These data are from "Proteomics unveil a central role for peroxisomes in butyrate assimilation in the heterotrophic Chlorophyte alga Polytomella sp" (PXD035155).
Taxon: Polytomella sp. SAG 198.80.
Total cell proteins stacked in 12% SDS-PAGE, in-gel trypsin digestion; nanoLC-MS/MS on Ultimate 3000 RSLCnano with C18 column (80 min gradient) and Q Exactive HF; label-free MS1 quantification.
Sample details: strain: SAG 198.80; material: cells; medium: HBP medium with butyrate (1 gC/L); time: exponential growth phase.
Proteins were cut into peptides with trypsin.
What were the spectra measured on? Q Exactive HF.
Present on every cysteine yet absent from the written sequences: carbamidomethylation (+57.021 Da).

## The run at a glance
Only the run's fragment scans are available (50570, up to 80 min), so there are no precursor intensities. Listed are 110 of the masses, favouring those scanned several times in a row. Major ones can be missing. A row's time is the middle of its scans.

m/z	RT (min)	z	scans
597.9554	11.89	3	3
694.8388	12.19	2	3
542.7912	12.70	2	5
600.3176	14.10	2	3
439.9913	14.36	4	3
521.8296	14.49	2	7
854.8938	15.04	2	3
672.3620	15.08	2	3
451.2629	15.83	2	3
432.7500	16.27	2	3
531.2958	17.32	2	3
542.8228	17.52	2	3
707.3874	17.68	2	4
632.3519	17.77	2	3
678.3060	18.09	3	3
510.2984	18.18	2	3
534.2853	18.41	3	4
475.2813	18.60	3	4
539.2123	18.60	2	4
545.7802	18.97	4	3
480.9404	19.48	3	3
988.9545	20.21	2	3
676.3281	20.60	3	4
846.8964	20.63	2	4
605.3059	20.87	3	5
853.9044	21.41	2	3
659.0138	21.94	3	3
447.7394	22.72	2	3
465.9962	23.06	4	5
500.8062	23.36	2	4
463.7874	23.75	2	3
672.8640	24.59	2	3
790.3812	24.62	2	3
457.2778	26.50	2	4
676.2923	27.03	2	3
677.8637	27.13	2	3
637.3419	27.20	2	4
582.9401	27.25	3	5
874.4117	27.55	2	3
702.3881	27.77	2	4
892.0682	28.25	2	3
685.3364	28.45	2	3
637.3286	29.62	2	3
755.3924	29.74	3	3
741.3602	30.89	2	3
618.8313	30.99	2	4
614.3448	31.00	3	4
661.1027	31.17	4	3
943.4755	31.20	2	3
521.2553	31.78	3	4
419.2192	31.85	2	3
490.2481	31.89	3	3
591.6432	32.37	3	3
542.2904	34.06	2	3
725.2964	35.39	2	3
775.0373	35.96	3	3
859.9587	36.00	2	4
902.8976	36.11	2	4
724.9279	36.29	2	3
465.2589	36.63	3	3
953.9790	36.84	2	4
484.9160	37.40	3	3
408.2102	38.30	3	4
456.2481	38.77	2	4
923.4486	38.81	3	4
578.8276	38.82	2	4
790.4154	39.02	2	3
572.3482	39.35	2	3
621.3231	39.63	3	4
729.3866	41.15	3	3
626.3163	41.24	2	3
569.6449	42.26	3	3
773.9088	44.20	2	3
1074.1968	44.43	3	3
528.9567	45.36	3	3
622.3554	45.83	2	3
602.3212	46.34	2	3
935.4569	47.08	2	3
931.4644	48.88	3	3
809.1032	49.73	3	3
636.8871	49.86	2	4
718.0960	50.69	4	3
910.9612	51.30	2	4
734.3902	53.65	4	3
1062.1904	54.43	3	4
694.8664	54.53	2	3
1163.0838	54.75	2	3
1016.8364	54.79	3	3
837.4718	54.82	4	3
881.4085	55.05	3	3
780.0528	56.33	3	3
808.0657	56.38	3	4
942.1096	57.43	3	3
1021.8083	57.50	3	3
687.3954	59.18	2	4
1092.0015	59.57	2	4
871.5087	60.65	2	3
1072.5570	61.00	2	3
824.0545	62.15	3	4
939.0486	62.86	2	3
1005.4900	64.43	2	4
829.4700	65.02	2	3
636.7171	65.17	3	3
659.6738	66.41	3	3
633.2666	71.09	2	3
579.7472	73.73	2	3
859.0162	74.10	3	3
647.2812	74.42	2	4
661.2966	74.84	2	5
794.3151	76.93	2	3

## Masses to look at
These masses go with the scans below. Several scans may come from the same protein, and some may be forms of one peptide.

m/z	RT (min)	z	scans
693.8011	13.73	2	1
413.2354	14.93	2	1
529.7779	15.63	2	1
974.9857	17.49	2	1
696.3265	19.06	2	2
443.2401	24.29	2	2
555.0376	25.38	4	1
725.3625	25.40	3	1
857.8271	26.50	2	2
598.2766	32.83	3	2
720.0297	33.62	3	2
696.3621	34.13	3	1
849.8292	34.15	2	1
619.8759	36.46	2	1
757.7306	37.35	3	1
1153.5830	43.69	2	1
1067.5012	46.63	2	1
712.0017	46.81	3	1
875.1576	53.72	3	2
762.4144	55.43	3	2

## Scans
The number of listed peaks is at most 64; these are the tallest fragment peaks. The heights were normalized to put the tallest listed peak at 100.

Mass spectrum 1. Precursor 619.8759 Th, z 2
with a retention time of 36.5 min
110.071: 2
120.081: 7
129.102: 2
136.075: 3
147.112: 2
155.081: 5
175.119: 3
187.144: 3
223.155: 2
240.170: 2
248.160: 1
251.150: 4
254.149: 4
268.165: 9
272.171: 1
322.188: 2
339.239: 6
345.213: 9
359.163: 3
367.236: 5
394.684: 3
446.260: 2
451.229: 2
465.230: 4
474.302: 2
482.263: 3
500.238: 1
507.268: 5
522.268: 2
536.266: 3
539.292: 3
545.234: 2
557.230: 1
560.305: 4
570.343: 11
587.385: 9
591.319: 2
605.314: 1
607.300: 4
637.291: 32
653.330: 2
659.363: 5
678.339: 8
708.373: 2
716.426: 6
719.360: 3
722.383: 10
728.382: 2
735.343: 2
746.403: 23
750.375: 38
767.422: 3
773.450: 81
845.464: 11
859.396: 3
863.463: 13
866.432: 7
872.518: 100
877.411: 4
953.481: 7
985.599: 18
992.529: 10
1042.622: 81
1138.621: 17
Suggested sequence: VPGIVGEITVVR
Confidence: 99%
Peak identities: 155.081 is internal PG, 175.119 is y1, 254.149 is b3, 268.165 is internal PGI, 339.239 is a4, 367.236 is b4, 474.302 is y4, 570.343 is y11^2, 587.385 is y5, 716.426 is y6, 773.450 is y7, 872.518 is y8, 985.599 is y9, 1042.622 is y10
Probably co-isolated: HLAEADIIFVSVNTPTK (3+, m/z 619.00): 147.112 is y1, 248.160 is y2, 251.150 is b2, 322.188 is b3, 345.213 is y3, 446.260 is y4, 451.229 is b4, 522.268 is b5, 560.305 is y5, 637.291 is b6, 746.403 is y7, 750.375 is b7, 863.463 is b8

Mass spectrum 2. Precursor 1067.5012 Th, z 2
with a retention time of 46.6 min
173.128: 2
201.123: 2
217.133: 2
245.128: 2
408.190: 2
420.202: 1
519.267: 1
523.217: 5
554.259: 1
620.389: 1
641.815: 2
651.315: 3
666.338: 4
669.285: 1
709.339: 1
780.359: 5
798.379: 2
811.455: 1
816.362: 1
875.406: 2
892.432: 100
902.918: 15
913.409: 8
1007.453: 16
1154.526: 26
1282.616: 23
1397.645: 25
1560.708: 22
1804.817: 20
Suggested sequence: SLEPFYDKFDPEFVNMR
Confidence: 99%
Peak identities: 173.128 is a2, 201.123 is b2, 217.133 is internal PF-CO, 245.128 is internal PF, 408.190 is internal PFY, 420.202 is y3, 519.267 is y4, 523.217 is internal PFYD, 554.259 is internal FYDK, 641.815 is y10^2, 651.315 is internal PFYDK, 666.338 is y5, 798.379 is internal PFYDKF, 875.406 is y7-NH3, 892.432 is y7, 902.918 is y14^2, 1007.453 is y8, 1154.526 is y9, 1282.616 is y10, 1397.645 is y11, 1560.708 is y12, 1804.817 is y14

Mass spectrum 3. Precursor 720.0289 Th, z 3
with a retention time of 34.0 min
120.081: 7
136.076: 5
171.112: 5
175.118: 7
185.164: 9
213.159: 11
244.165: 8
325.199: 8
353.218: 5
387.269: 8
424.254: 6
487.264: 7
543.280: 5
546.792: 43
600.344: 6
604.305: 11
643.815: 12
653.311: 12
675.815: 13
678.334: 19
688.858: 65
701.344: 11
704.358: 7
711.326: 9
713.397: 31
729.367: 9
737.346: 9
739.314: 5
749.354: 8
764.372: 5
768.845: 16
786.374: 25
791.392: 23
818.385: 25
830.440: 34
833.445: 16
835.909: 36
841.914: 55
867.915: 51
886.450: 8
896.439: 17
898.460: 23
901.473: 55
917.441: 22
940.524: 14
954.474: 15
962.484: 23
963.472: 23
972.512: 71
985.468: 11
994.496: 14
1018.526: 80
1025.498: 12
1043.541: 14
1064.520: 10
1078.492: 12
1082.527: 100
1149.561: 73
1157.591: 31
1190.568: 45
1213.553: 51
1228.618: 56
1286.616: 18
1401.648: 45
Suggested sequence: VAGPVVVADHMGGAAM[Oxidation]YELVR
Confidence: 98%
Peak identities: 136.076 is imm(Y), 171.112 is b2, 175.118 is y1, 353.218 is internal GPVV, 387.269 is y3, 424.254 is b5, 643.815 is y12-CH4SO^2, 675.815 is y12^2, 768.845 is y14^2, 818.385 is y15^2, 833.445 is y7-CH4SO, 867.915 is y16^2, 917.441 is y17^2, 962.484 is y19-CH4SO^2, 985.468 is y19-H2O^2, 994.496 is y19^2, 1018.526 is y10-CH4SO, 1025.498 is y9, 1064.520 is y10-H2O, 1082.527 is y10, 1149.561 is y11-CH4SO, 1213.553 is y11, 1401.648 is y13-CH4SO

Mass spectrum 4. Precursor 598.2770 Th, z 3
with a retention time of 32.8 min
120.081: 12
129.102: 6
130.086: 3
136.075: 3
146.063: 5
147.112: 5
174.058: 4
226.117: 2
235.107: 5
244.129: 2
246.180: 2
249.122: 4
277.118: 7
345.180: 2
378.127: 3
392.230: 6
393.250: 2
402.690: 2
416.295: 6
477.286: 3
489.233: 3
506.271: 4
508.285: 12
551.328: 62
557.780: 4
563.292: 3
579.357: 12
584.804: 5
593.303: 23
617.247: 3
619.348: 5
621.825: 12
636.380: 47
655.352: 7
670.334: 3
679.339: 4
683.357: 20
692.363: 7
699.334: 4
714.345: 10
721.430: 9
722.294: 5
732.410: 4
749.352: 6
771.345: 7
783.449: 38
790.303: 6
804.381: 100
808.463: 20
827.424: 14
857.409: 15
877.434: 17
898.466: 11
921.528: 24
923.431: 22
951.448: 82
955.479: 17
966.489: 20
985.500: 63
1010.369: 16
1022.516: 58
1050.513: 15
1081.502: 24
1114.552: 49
Suggested sequence: [Acetyl]-MDFDKESDFGYIRK
Confidence: 99%
Peak identities: 120.081 is imm(F), 129.102 is y1-H2O, 130.086 is y1-NH3, 136.075 is imm(Y), 146.063 is a1, 147.112 is y1, 174.058 is b1, 378.127 is internal DFD, 392.230 is y6^2, 416.295 is y3, 557.780 is y9^2, 579.357 is y4, 619.348 is y5-NH3, 621.825 is y10^2, 636.380 is y5, 670.334 is y11-H2O^2, 679.339 is y11^2, 783.449 is y6, 790.303 is b6-H2O, 898.466 is y7, 985.500 is y8, 1010.369 is b8, 1114.552 is y9

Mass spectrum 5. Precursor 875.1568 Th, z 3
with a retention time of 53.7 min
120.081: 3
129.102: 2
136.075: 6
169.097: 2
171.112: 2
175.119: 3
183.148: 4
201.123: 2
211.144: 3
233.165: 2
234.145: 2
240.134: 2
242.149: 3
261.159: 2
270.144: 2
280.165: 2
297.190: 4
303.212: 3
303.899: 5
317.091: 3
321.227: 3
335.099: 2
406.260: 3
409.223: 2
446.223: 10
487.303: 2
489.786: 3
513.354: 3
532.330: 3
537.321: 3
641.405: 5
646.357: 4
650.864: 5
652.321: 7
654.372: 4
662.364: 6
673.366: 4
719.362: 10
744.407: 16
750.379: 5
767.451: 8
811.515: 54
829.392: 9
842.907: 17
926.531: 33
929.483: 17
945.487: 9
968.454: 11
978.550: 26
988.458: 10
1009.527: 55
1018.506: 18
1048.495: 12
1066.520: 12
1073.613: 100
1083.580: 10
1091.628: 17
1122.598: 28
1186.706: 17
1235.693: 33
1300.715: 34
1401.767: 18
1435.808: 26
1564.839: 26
Suggested sequence: KPLSVELGPGIMTNIFDGIQRPLK
Confidence: 90%
Peak identities: 120.081 is imm(F), 129.102 is y1-H2O, 171.112 is internal LG, 183.148 is internal PL-CO, 201.123 is internal LS, 211.144 is internal PL, 242.149 is internal IQ, 261.159 is internal IF, 321.227 is b3-H2O, 406.260 is y7^2, 489.786 is b10^2, 513.354 is y4, 537.321 is b11-H2O^2, 641.405 is y5, 650.864 is y11^2, 654.372 is b6, 662.364 is b13^2, 767.451 is b7, 811.515 is y7, 926.531 is y8, 978.550 is b10, 1073.613 is y9, 1091.628 is b11, 1186.706 is y10, 1300.715 is y11, 1401.767 is y12

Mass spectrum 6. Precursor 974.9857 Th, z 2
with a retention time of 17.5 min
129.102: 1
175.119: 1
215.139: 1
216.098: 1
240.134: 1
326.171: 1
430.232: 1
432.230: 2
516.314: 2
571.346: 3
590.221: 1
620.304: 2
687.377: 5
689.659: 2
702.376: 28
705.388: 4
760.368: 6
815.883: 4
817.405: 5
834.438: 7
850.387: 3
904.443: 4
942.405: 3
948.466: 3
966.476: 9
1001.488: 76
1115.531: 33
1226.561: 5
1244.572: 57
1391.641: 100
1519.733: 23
Suggested sequence: LTSQKFENPSDGEEVLR
Confidence: 99%
Peak identities: 175.119 is y1, 215.139 is b2, 216.098 is internal SQ, 430.232 is b4, 516.314 is y4, 687.377 is b6-H2O, 702.376 is y6, 705.388 is b6, 760.368 is y13^2, 815.883 is y14-NH3^2, 817.405 is y7, 834.438 is b7, 904.443 is y8, 948.466 is b8, 966.476 is p-NH3^2, 1001.488 is y9, 1115.531 is y10, 1226.561 is y11-H2O, 1244.572 is y11, 1391.641 is y12, 1519.733 is y13

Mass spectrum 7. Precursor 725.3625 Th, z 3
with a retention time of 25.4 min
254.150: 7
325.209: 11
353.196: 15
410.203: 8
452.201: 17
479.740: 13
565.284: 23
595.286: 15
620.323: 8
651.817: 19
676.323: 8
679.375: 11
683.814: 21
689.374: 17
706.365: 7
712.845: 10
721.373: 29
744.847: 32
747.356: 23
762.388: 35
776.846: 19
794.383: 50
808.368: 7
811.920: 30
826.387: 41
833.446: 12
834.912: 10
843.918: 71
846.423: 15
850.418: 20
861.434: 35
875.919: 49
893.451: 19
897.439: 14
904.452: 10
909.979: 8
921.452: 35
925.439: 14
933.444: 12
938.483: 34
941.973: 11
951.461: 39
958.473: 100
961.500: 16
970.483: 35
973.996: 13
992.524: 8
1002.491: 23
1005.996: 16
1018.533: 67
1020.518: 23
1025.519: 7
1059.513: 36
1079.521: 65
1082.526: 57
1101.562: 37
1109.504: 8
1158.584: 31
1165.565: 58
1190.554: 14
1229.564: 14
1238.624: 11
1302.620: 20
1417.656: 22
Compared with scan 3, the neutral mass is about 16.00 Da heavier. Shared peaks include scan 3's y9 and y10. Moved by the same mass, divided by the ion's charge: scan 3's y11 to 1229.564, y12^2 to 683.814, y14^2 to 776.846, y15^2 to 826.387, y16^2 to 875.919.
Suggested sequence: VAGPVVVADHM[Oxidation]GGAAM[Oxidation]YELVR
Confidence: 99%
Peak identities: 254.150 is internal GPV, 651.817 is y12-CH4SO^2, 679.375 is y5, 683.814 is y12^2, 744.847 is y14-CH4SO^2, 776.846 is y14^2, 794.383 is y15-CH4SO^2, 826.387 is y15^2, 833.446 is y7-CH4SO, 843.918 is y16-CH4SO^2, 875.919 is y16^2, 893.451 is y17-CH4SO^2, 897.439 is y7, 925.439 is y17^2, 941.973 is y18-CH4SO^2, 951.461 is y8-NH3, 970.483 is y19-CH4SO^2, 973.996 is y18^2, 1002.491 is y19^2, 1018.533 is y10-CH4SO, 1025.519 is y9, 1082.526 is y10, 1165.565 is y11-CH4SO, 1229.564 is y11, 1302.620 is y12-CH4SO, 1417.656 is y13-CH4SO

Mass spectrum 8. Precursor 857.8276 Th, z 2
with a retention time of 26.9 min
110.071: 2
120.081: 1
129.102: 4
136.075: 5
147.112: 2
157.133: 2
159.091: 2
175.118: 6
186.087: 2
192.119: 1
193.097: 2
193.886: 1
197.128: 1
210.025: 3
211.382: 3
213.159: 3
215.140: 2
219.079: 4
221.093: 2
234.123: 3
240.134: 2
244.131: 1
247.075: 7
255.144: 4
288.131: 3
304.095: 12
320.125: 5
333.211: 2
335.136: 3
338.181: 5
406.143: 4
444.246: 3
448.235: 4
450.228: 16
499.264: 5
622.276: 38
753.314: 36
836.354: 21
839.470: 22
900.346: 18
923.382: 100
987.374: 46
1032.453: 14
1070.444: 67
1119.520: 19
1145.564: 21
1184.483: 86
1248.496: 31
Suggested sequence: DMGYNFSM[Oxidation]MGDSTSR
Confidence: 98%
Peak identities: 120.081 is imm(F), 136.075 is imm(Y), 175.118 is y1, 219.079 is a2, 247.075 is b2, 304.095 is b3, 335.136 is internal GYN, 450.228 is y4, 622.276 is y6, 753.314 is y7, 836.354 is y8-CH4SO, 900.346 is y8, 923.382 is y9-CH4SO, 987.374 is y9, 1070.444 is y10-CH4SO, 1248.496 is y11

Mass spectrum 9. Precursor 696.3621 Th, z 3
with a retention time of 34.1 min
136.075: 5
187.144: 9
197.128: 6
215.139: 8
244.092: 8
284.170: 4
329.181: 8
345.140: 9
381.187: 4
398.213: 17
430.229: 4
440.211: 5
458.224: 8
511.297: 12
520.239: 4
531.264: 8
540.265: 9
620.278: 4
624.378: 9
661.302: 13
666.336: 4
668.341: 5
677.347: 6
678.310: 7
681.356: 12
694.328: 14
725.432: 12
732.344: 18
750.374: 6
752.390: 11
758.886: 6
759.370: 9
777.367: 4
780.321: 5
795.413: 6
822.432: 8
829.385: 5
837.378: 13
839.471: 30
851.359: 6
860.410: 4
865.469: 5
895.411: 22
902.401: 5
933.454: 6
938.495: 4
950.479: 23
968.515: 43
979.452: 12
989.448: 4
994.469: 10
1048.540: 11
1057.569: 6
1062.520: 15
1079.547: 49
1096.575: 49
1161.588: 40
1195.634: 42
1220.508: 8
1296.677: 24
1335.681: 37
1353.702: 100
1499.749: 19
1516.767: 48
Suggested sequence: ITAGDIYGTVQENTLINHK
Confidence: 99%
Peak identities: 136.075 is imm(Y), 187.144 is a2, 197.128 is b2-H2O, 215.139 is b2, 244.092 is internal EN, 284.170 is y2, 329.181 is internal TVQ, 345.140 is internal ENT, 381.187 is y3-NH3, 398.213 is y3, 430.229 is a5, 440.211 is b5-H2O, 458.224 is b5, 511.297 is y4, 624.378 is y5, 677.347 is y12^2, 725.432 is y6, 750.374 is y13-NH3^2, 758.886 is y13^2, 822.432 is y7-NH3, 839.471 is y7, 968.515 is y8, 1079.547 is y9-NH3, 1096.575 is y9, 1195.634 is y10, 1296.677 is y11, 1335.681 is y12-H2O, 1353.702 is y12, 1499.749 is y13-NH3, 1516.767 is y13

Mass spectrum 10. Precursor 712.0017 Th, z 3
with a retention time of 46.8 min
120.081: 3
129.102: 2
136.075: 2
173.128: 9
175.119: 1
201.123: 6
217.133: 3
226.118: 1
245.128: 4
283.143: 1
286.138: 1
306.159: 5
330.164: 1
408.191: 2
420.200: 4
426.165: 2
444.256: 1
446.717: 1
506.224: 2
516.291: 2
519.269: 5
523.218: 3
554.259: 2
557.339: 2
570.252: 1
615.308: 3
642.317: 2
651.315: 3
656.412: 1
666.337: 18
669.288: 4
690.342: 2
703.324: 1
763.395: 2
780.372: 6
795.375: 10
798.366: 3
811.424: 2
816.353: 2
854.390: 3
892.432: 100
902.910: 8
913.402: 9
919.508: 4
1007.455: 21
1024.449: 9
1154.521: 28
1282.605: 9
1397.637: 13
The same neutral mass as scan 2, in a different charge state and at about the same time. The peaks in common include that scan's y4, y5, y7, y8, y9, y10, y11 and y14^2.
Suggested sequence: SLEPFYDKFDPEFVNMR
Confidence: 99%
Peak identities: 120.081 is imm(F), 136.075 is imm(Y), 173.128 is a2, 175.119 is y1, 201.123 is b2, 217.133 is internal PF-CO, 245.128 is internal PF, 306.159 is y2, 330.164 is b3, 408.191 is internal PFY, 420.200 is y3, 426.165 is internal FYD, 446.717 is y7^2, 506.224 is internal DKFD, 519.269 is y4, 523.218 is internal PFYD, 554.259 is internal FYDK, 666.337 is y5, 795.375 is y6, 854.390 is y13^2, 892.432 is y7, 902.910 is y14^2, 1007.455 is y8, 1154.521 is y9, 1282.605 is y10, 1397.637 is y11

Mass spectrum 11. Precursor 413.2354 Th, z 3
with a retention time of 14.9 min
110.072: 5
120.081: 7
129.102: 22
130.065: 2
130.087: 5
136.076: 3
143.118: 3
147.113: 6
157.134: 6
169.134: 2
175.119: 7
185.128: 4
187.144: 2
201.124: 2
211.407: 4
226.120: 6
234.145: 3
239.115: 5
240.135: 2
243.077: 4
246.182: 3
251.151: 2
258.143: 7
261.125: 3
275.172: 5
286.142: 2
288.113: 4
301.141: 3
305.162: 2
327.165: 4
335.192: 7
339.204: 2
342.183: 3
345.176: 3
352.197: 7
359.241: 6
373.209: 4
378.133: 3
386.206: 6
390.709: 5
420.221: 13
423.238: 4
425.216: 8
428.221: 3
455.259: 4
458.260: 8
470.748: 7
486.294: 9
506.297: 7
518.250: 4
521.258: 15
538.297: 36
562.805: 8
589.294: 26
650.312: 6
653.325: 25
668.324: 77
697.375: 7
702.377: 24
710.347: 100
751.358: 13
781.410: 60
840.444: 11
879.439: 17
Suggested sequence: LALTHLADQQK
Confidence: 99%
Peak identities: 110.072 is imm(H), 129.102 is y1-H2O, 130.087 is y1-NH3, 147.113 is y1, 157.134 is a2, 185.128 is b2, 258.143 is y2-NH3, 275.172 is y2, 286.142 is y5-H2O^2, 386.206 is y3-NH3, 420.221 is y7^2, 470.748 is y8^2, 562.805 is y10^2, 589.294 is y5, 702.377 is y6

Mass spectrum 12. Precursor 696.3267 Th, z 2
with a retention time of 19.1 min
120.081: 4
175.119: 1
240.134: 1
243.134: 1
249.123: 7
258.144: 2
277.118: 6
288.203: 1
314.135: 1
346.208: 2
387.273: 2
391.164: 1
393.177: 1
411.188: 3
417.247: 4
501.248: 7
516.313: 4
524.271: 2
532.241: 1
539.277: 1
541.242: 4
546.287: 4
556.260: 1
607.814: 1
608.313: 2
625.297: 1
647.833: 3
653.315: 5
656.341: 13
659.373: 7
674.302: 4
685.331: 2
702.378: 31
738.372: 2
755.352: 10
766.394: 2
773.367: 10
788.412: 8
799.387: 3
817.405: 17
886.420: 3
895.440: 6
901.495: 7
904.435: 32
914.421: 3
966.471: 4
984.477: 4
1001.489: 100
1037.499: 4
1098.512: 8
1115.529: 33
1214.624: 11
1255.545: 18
Against scan 6, the neutral mass is about 557.32 Da lighter. The peaks in common include scan 6's y1, y4, y6, y7, y8, y9 and y10. Shifted by that mass: scan 6's b7 to 277.118 (b2 here).
Suggested sequence: FENPSDGEEVLR
Confidence: 99%
Peak identities: 120.081 is imm(F), 175.119 is y1, 249.123 is a2, 277.118 is b2, 288.203 is y2, 387.273 is y3, 391.164 is b3, 501.248 is y9^2, 516.313 is y4, 702.378 is y6, 799.387 is y7-H2O, 817.405 is y7, 886.420 is y8-H2O, 904.435 is y8, 1001.489 is y9, 1098.512 is y10-NH3, 1115.529 is y10

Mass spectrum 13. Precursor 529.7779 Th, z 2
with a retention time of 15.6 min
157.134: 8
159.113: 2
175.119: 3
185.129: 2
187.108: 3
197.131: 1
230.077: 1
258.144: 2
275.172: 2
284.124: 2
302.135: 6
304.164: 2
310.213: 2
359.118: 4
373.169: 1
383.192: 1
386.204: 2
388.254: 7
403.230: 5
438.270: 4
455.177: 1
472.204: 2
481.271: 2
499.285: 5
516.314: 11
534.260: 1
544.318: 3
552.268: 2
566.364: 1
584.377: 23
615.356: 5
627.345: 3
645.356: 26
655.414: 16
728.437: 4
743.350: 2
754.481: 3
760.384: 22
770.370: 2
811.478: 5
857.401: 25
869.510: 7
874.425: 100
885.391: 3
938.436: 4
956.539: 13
Suggested sequence: AINDELVER
Confidence: 99%
Peak identities: 157.134 is a2, 175.119 is y1, 185.129 is b2, 230.077 is internal ND, 304.164 is y2, 359.118 is internal NDE, 386.204 is y3-NH3, 403.230 is y3, 472.204 is internal INDE, 499.285 is y4-NH3, 516.314 is y4, 627.345 is y5-H2O, 645.356 is y5, 743.350 is y6-NH3, 760.384 is y6, 857.401 is y7-NH3, 874.425 is y7
Probably co-isolated: VSDVAPVLQK (2+, m/z 528.31): 187.108 is b2, 275.172 is y2, 302.135 is b3, 388.254 is y3, 584.377 is y5, 655.414 is y6, 754.481 is y7, 869.510 is y8, 956.539 is y9

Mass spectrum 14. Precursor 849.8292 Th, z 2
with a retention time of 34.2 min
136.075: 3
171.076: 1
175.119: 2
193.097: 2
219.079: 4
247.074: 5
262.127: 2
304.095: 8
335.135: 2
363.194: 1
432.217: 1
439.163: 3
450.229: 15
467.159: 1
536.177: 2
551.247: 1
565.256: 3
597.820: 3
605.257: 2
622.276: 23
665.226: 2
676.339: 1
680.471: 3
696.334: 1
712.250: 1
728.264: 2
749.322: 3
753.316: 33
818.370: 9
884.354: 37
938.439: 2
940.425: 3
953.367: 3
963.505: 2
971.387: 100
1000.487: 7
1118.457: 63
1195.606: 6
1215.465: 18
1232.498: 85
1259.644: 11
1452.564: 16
Relative to scan 8, the neutral mass is about 16.00 Da lighter. Recurring here: that scan's b2, b3, y1, y4, y6 and y7. Moved by the same mass: that scan's y8 to 884.354, y9 to 971.387, y11 to 1232.498.
Suggested sequence: DMGYNFSMMGDSTSR
Confidence: 99%
Peak identities: 136.075 is imm(Y), 175.119 is y1, 219.079 is a2, 247.074 is b2, 304.095 is b3, 335.135 is internal GYN, 363.194 is y3, 432.217 is y4-H2O, 439.163 is a4, 450.229 is y4, 467.159 is b4, 565.256 is y5, 622.276 is y6, 728.264 is b6, 753.316 is y7, 884.354 is y8, 971.387 is y9, 1118.457 is y10, 1215.465 is y11-NH3, 1232.498 is y11

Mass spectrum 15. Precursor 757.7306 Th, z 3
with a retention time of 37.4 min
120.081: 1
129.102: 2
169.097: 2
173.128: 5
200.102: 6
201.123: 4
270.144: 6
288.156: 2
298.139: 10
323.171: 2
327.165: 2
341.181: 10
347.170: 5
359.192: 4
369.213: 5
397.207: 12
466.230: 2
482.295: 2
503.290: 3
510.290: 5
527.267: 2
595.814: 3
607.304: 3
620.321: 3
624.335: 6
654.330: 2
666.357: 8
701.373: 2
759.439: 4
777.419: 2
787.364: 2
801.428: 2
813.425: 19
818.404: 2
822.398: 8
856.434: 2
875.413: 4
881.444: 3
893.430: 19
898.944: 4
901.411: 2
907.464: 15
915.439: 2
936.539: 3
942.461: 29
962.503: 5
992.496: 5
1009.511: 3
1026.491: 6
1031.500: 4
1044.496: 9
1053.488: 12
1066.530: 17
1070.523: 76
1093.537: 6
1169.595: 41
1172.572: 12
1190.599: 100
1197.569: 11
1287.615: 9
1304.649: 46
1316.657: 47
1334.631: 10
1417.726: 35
Suggested sequence: no peptide assigned

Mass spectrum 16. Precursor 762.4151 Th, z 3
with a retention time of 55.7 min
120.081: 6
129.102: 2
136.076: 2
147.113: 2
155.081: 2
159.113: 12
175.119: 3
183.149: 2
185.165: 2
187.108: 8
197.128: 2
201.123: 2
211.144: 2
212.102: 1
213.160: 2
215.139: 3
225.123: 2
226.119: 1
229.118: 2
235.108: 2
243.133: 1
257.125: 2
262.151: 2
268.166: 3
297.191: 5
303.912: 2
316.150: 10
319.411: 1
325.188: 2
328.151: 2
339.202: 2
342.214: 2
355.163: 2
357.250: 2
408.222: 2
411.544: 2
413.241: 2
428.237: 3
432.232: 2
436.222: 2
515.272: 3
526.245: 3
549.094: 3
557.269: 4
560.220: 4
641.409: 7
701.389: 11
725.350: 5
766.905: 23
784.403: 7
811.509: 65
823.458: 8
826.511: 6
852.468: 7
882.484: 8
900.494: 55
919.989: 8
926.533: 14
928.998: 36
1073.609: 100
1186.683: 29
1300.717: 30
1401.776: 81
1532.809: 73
Relative to scan 5, this peptide measures about 338.23 Da lighter. Recurring here: scan 5's y5, y7, y8, y9, y10, y11 and y12. Shifted by that mass: scan 5's b6 to 316.150 (b3 here).
Suggested sequence: SVELGPGIMTNIFDGIQRPLK
Confidence: 99%
Peak identities: 120.081 is imm(F), 129.102 is y1-H2O, 147.113 is y1, 155.081 is internal GP, 159.113 is a2, 183.149 is internal PL-CO, 187.108 is b2, 201.123 is internal VE-CO, 211.144 is internal PL, 212.102 is internal GPG, 215.139 is internal EL-CO, 225.123 is internal EL-H2O, 229.118 is internal VE, 243.133 is internal EL, 268.166 is internal LGP, 316.150 is b3, 325.188 is internal LGPG, 357.250 is y3, 641.409 is y5, 701.389 is y12^2, 766.905 is y13^2, 811.509 is y7, 823.458 is y14^2, 900.494 is y16^2, 919.989 is y17-H2O^2, 926.533 is y8, 928.998 is y17^2, 1073.609 is y9, 1186.683 is y10, 1300.717 is y11, 1401.776 is y12, 1532.809 is y13

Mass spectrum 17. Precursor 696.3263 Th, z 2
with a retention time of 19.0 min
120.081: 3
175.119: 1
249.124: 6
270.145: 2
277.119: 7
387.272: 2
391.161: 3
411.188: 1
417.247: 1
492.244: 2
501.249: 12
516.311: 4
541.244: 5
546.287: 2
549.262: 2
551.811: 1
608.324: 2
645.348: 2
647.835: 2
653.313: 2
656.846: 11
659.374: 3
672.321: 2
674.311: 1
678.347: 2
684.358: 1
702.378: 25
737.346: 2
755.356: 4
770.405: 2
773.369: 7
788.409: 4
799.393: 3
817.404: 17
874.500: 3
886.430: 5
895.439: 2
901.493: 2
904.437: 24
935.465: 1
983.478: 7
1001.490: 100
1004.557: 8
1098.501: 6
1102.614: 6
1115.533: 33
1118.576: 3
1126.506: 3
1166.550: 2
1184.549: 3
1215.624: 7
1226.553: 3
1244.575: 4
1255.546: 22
The same precursor as scan 12 and at about the same time. The peaks in common include that scan's y3, y4, y6, y7, y8, y9, y9^2 and y10.
Suggested sequence: FENPSDGEEVLR
Confidence: 99%
Peak identities: 120.081 is imm(F), 175.119 is y1, 249.124 is a2, 277.119 is b2, 387.272 is y3, 391.161 is b3, 492.244 is y9-H2O^2, 501.249 is y9^2, 516.311 is y4, 549.262 is y10-H2O^2, 702.378 is y6, 799.393 is y7-H2O, 817.404 is y7, 886.430 is y8-H2O, 904.437 is y8, 983.478 is y9-H2O, 1001.490 is y9, 1098.501 is y10-NH3, 1115.533 is y10, 1244.575 is y11

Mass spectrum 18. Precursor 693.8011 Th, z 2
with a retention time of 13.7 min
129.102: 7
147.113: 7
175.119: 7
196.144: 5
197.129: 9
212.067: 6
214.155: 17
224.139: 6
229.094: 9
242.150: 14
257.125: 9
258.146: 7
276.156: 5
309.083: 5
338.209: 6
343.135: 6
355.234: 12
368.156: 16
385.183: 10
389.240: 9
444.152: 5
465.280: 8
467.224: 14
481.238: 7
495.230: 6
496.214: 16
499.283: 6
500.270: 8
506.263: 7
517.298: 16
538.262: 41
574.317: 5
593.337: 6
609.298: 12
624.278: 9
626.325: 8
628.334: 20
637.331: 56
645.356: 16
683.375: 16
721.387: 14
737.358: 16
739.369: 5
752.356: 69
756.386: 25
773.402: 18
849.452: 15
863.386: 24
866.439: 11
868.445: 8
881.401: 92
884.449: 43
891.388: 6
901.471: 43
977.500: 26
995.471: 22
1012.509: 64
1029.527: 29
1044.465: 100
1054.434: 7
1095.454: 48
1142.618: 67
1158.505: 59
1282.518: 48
Suggested sequence: NNNYEDVAYER
Confidence: 99%
Peak identities: 175.119 is y1, 212.067 is b2-NH3, 229.094 is b2, 343.135 is b3, 467.224 is y3, 538.262 is y4, 637.331 is y5, 752.356 is y6, 863.386 is y7-H2O, 881.401 is y7, 1044.465 is y8, 1158.505 is y9
Probably co-isolated: QLLQQQQQLEK (2+, m/z 692.38): 147.113 is y1, 242.150 is b2, 276.156 is y2, 355.234 is b3, 389.240 is y3, 517.298 is y4, 645.356 is y5, 901.471 is y7, 1029.527 is y8, 1142.618 is y9

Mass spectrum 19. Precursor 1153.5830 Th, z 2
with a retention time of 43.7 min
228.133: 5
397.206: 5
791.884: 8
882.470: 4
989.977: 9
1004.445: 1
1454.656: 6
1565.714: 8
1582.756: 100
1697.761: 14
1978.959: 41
Suggested sequence: GVAVPALDPSSNWEFRPTSFK isolated at M+1
Confidence: 90%
Peak identities: 228.133 is b3, 397.206 is internal PALD, 791.884 is y13^2, 882.470 is y7, 989.977 is y17^2, 1565.714 is y13-NH3, 1582.756 is y13, 1697.761 is y14, 1978.959 is y17

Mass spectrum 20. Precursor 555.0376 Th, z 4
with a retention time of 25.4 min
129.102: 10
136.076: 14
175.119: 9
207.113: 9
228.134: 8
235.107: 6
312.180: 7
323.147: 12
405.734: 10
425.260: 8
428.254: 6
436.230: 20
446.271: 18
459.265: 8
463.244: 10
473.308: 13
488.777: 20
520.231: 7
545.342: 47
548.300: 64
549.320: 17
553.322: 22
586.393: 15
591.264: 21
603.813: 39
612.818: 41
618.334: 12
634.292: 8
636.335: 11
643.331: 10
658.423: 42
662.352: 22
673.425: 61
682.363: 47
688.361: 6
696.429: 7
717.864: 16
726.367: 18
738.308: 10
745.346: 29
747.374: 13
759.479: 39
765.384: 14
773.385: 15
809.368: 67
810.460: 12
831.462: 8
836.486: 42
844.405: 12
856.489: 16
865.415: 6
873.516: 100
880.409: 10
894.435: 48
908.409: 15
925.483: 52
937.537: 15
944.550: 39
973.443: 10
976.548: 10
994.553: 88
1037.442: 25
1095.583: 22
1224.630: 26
Suggested sequence: AHNLLSEEVEGLDKEQIHR
Confidence: 99%
Peak identities: 175.119 is y1, 312.180 is y2, 323.147 is b3, 405.734 is y6^2, 425.260 is y3, 436.230 is b4, 463.244 is y7^2, 548.300 is y9^2, 549.320 is b5, 553.322 is y4, 603.813 is y10-H2O^2, 612.818 is y10^2, 618.334 is b6-H2O, 636.335 is b6, 662.352 is y11^2, 682.363 is y5, 717.864 is y12-H2O^2, 747.374 is b7-H2O, 765.384 is b7, 810.460 is y6, 894.435 is b8, 925.483 is y7, 1095.583 is y9, 1224.630 is y10
Probably co-isolated: GVALGGGLEVAM[Oxidation]ACNAR (3+, m/z 554.61): 228.134 is b3, 520.231 is y4, 591.264 is y5, 908.409 is y8

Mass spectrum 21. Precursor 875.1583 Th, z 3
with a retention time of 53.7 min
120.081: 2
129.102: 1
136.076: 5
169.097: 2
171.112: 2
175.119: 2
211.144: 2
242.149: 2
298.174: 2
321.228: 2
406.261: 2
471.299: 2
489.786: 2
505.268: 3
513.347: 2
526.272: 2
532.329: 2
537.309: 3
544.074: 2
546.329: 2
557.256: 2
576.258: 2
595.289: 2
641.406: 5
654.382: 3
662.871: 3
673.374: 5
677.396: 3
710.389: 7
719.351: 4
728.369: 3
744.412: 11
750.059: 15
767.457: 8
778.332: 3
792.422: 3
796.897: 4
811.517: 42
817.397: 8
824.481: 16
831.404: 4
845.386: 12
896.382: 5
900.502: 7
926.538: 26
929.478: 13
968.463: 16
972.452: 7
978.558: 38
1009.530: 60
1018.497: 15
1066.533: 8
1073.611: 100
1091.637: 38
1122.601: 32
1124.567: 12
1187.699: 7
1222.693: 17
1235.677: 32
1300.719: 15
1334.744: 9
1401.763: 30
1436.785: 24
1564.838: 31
Same precursor as scan 5 and at about the same time. Recurring here: scan 5's y4, y5, y7, y7^2, y8, y9, y11 and y12.
Suggested sequence: KPLSVELGPGIMTNIFDGIQRPLK
Confidence: 99%
Peak identities: 120.081 is imm(F), 129.102 is y1-H2O, 171.112 is internal LG, 211.144 is internal PL, 242.149 is internal IQ, 298.174 is internal PLS, 321.228 is b3-H2O, 406.261 is y7^2, 489.786 is b10^2, 513.347 is y4, 537.309 is y9^2, 546.329 is b11^2, 641.406 is y5, 654.382 is b6, 710.389 is b14-H2O^2, 767.457 is b7, 811.517 is y7, 824.481 is b8, 900.502 is y16^2, 926.538 is y8, 978.558 is b10, 1073.611 is y9, 1091.637 is b11, 1222.693 is b12, 1300.719 is y11, 1401.763 is y12

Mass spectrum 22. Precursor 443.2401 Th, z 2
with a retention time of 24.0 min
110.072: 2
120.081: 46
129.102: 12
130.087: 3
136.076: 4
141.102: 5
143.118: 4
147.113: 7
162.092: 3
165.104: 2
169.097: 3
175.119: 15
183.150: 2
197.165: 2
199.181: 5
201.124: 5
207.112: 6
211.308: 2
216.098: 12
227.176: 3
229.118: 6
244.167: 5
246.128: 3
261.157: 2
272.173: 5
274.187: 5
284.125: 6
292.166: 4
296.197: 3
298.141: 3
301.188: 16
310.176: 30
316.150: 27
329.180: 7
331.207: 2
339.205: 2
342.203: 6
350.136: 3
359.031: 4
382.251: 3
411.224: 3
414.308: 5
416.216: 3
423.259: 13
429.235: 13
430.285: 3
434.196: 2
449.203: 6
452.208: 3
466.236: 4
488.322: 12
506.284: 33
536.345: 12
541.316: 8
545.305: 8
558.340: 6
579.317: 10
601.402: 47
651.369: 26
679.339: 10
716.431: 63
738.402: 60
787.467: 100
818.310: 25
Suggested sequence: FSDLLYK
Confidence: 99%
Peak identities: 120.081 is imm(F), 129.102 is y1-H2O, 130.087 is y1-NH3, 136.076 is imm(Y), 147.113 is y1, 207.112 is a2, 292.166 is y2-H2O, 298.141 is internal SDL-H2O, 310.176 is y2, 316.150 is internal SDL, 342.203 is internal DLL, 350.136 is b3, 423.259 is y3, 429.235 is internal SDLL, 536.345 is y4, 651.369 is y5, 738.402 is y6

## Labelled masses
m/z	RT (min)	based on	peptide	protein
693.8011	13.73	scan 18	NNNYEDVAYER	Uncharacterized protein (A0A7S0Y7V1)
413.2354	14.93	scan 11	LALTHLADQQK	Uncharacterized protein (A0A7S0Y7V1)
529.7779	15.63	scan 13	AINDELVER	H(+)-transporting two-sector ATPase (A0A6U0VAK8)
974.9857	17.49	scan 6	LTSQKFENPSDGEEVLR	H(+)-transporting two-sector ATPase (A0A6U0VAK8)
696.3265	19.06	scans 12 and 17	FENPSDGEEVLR	H(+)-transporting two-sector ATPase (A0A6U0VAK8)
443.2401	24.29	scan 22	FSDLLYK	H(+)-transporting two-sector ATPase (A0A6U0VAK8)
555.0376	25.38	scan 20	AHNLLSEEVEGLDKEQIHR	Small ribosomal subunit protein uS9c (A0A7S0V1V1)
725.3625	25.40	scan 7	VAGPVVVADHM[Oxidation]GGAAM[Oxidation]YELVR	H(+)-transporting two-sector ATPase (A0A6U0VAK8)
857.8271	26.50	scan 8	DMGYNFSM[Oxidation]MGDSTSR	H(+)-transporting two-sector ATPase (A0A6U0VAK8)
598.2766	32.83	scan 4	[Acetyl]-MDFDKESDFGYIRK	H(+)-transporting two-sector ATPase (A0A6U0VAK8)
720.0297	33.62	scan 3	VAGPVVVADHMGGAAM[Oxidation]YELVR	H(+)-transporting two-sector ATPase (A0A6U0VAK8)
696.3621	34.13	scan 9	ITAGDIYGTVQENTLINHK	H(+)-transporting two-sector ATPase (A0A6U0VAK8)
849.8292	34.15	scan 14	DMGYNFSMMGDSTSR	H(+)-transporting two-sector ATPase (A0A6U0VAK8)
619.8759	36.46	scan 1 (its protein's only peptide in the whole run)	VPGIVGEITVVR	EVE domain-containing protein (A0A7S0VGA9) (rests on one peptide)
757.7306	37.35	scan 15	no label	-
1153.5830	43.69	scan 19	GVAVPALDPSSNWEFRPTSFK isolated at M+1	H(+)-transporting two-sector ATPase (A0A6U0VAK8)
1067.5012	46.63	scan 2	SLEPFYDKFDPEFVNMR	H(+)-transporting two-sector ATPase (A0A6U0VAK8)
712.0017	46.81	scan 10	SLEPFYDKFDPEFVNMR	H(+)-transporting two-sector ATPase (A0A6U0VAK8)
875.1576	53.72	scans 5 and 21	KPLSVELGPGIMTNIFDGIQRPLK	H(+)-transporting two-sector ATPase (A0A6U0VAK8)
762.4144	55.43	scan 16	SVELGPGIMTNIFDGIQRPLK	H(+)-transporting two-sector ATPase (A0A6U0VAK8)

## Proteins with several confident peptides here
- Scans 2, 3, 4, 5, 6, 7, 8, 9, 10, 12, 13, 14, 16, 17, 19, 21 and 22: 12 peptides of H(+)-transporting two-sector ATPase (PPAR00522_LOCUS7494, A0A6U0VAK8, Polytomella parva). These scans cover residues 1-35, 75-98, 112-132, 137-155, 330-344, 451-467, 568-591 and 596-604 of its 608 residues.
- Scans 11 and 18: 2 peptides of Uncharacterized protein (PPAR00522_LOCUS1471, A0A7S0Y7V1, Polytomella parva). These scans cover residues 126-136 and 171-181 of its 183 residues.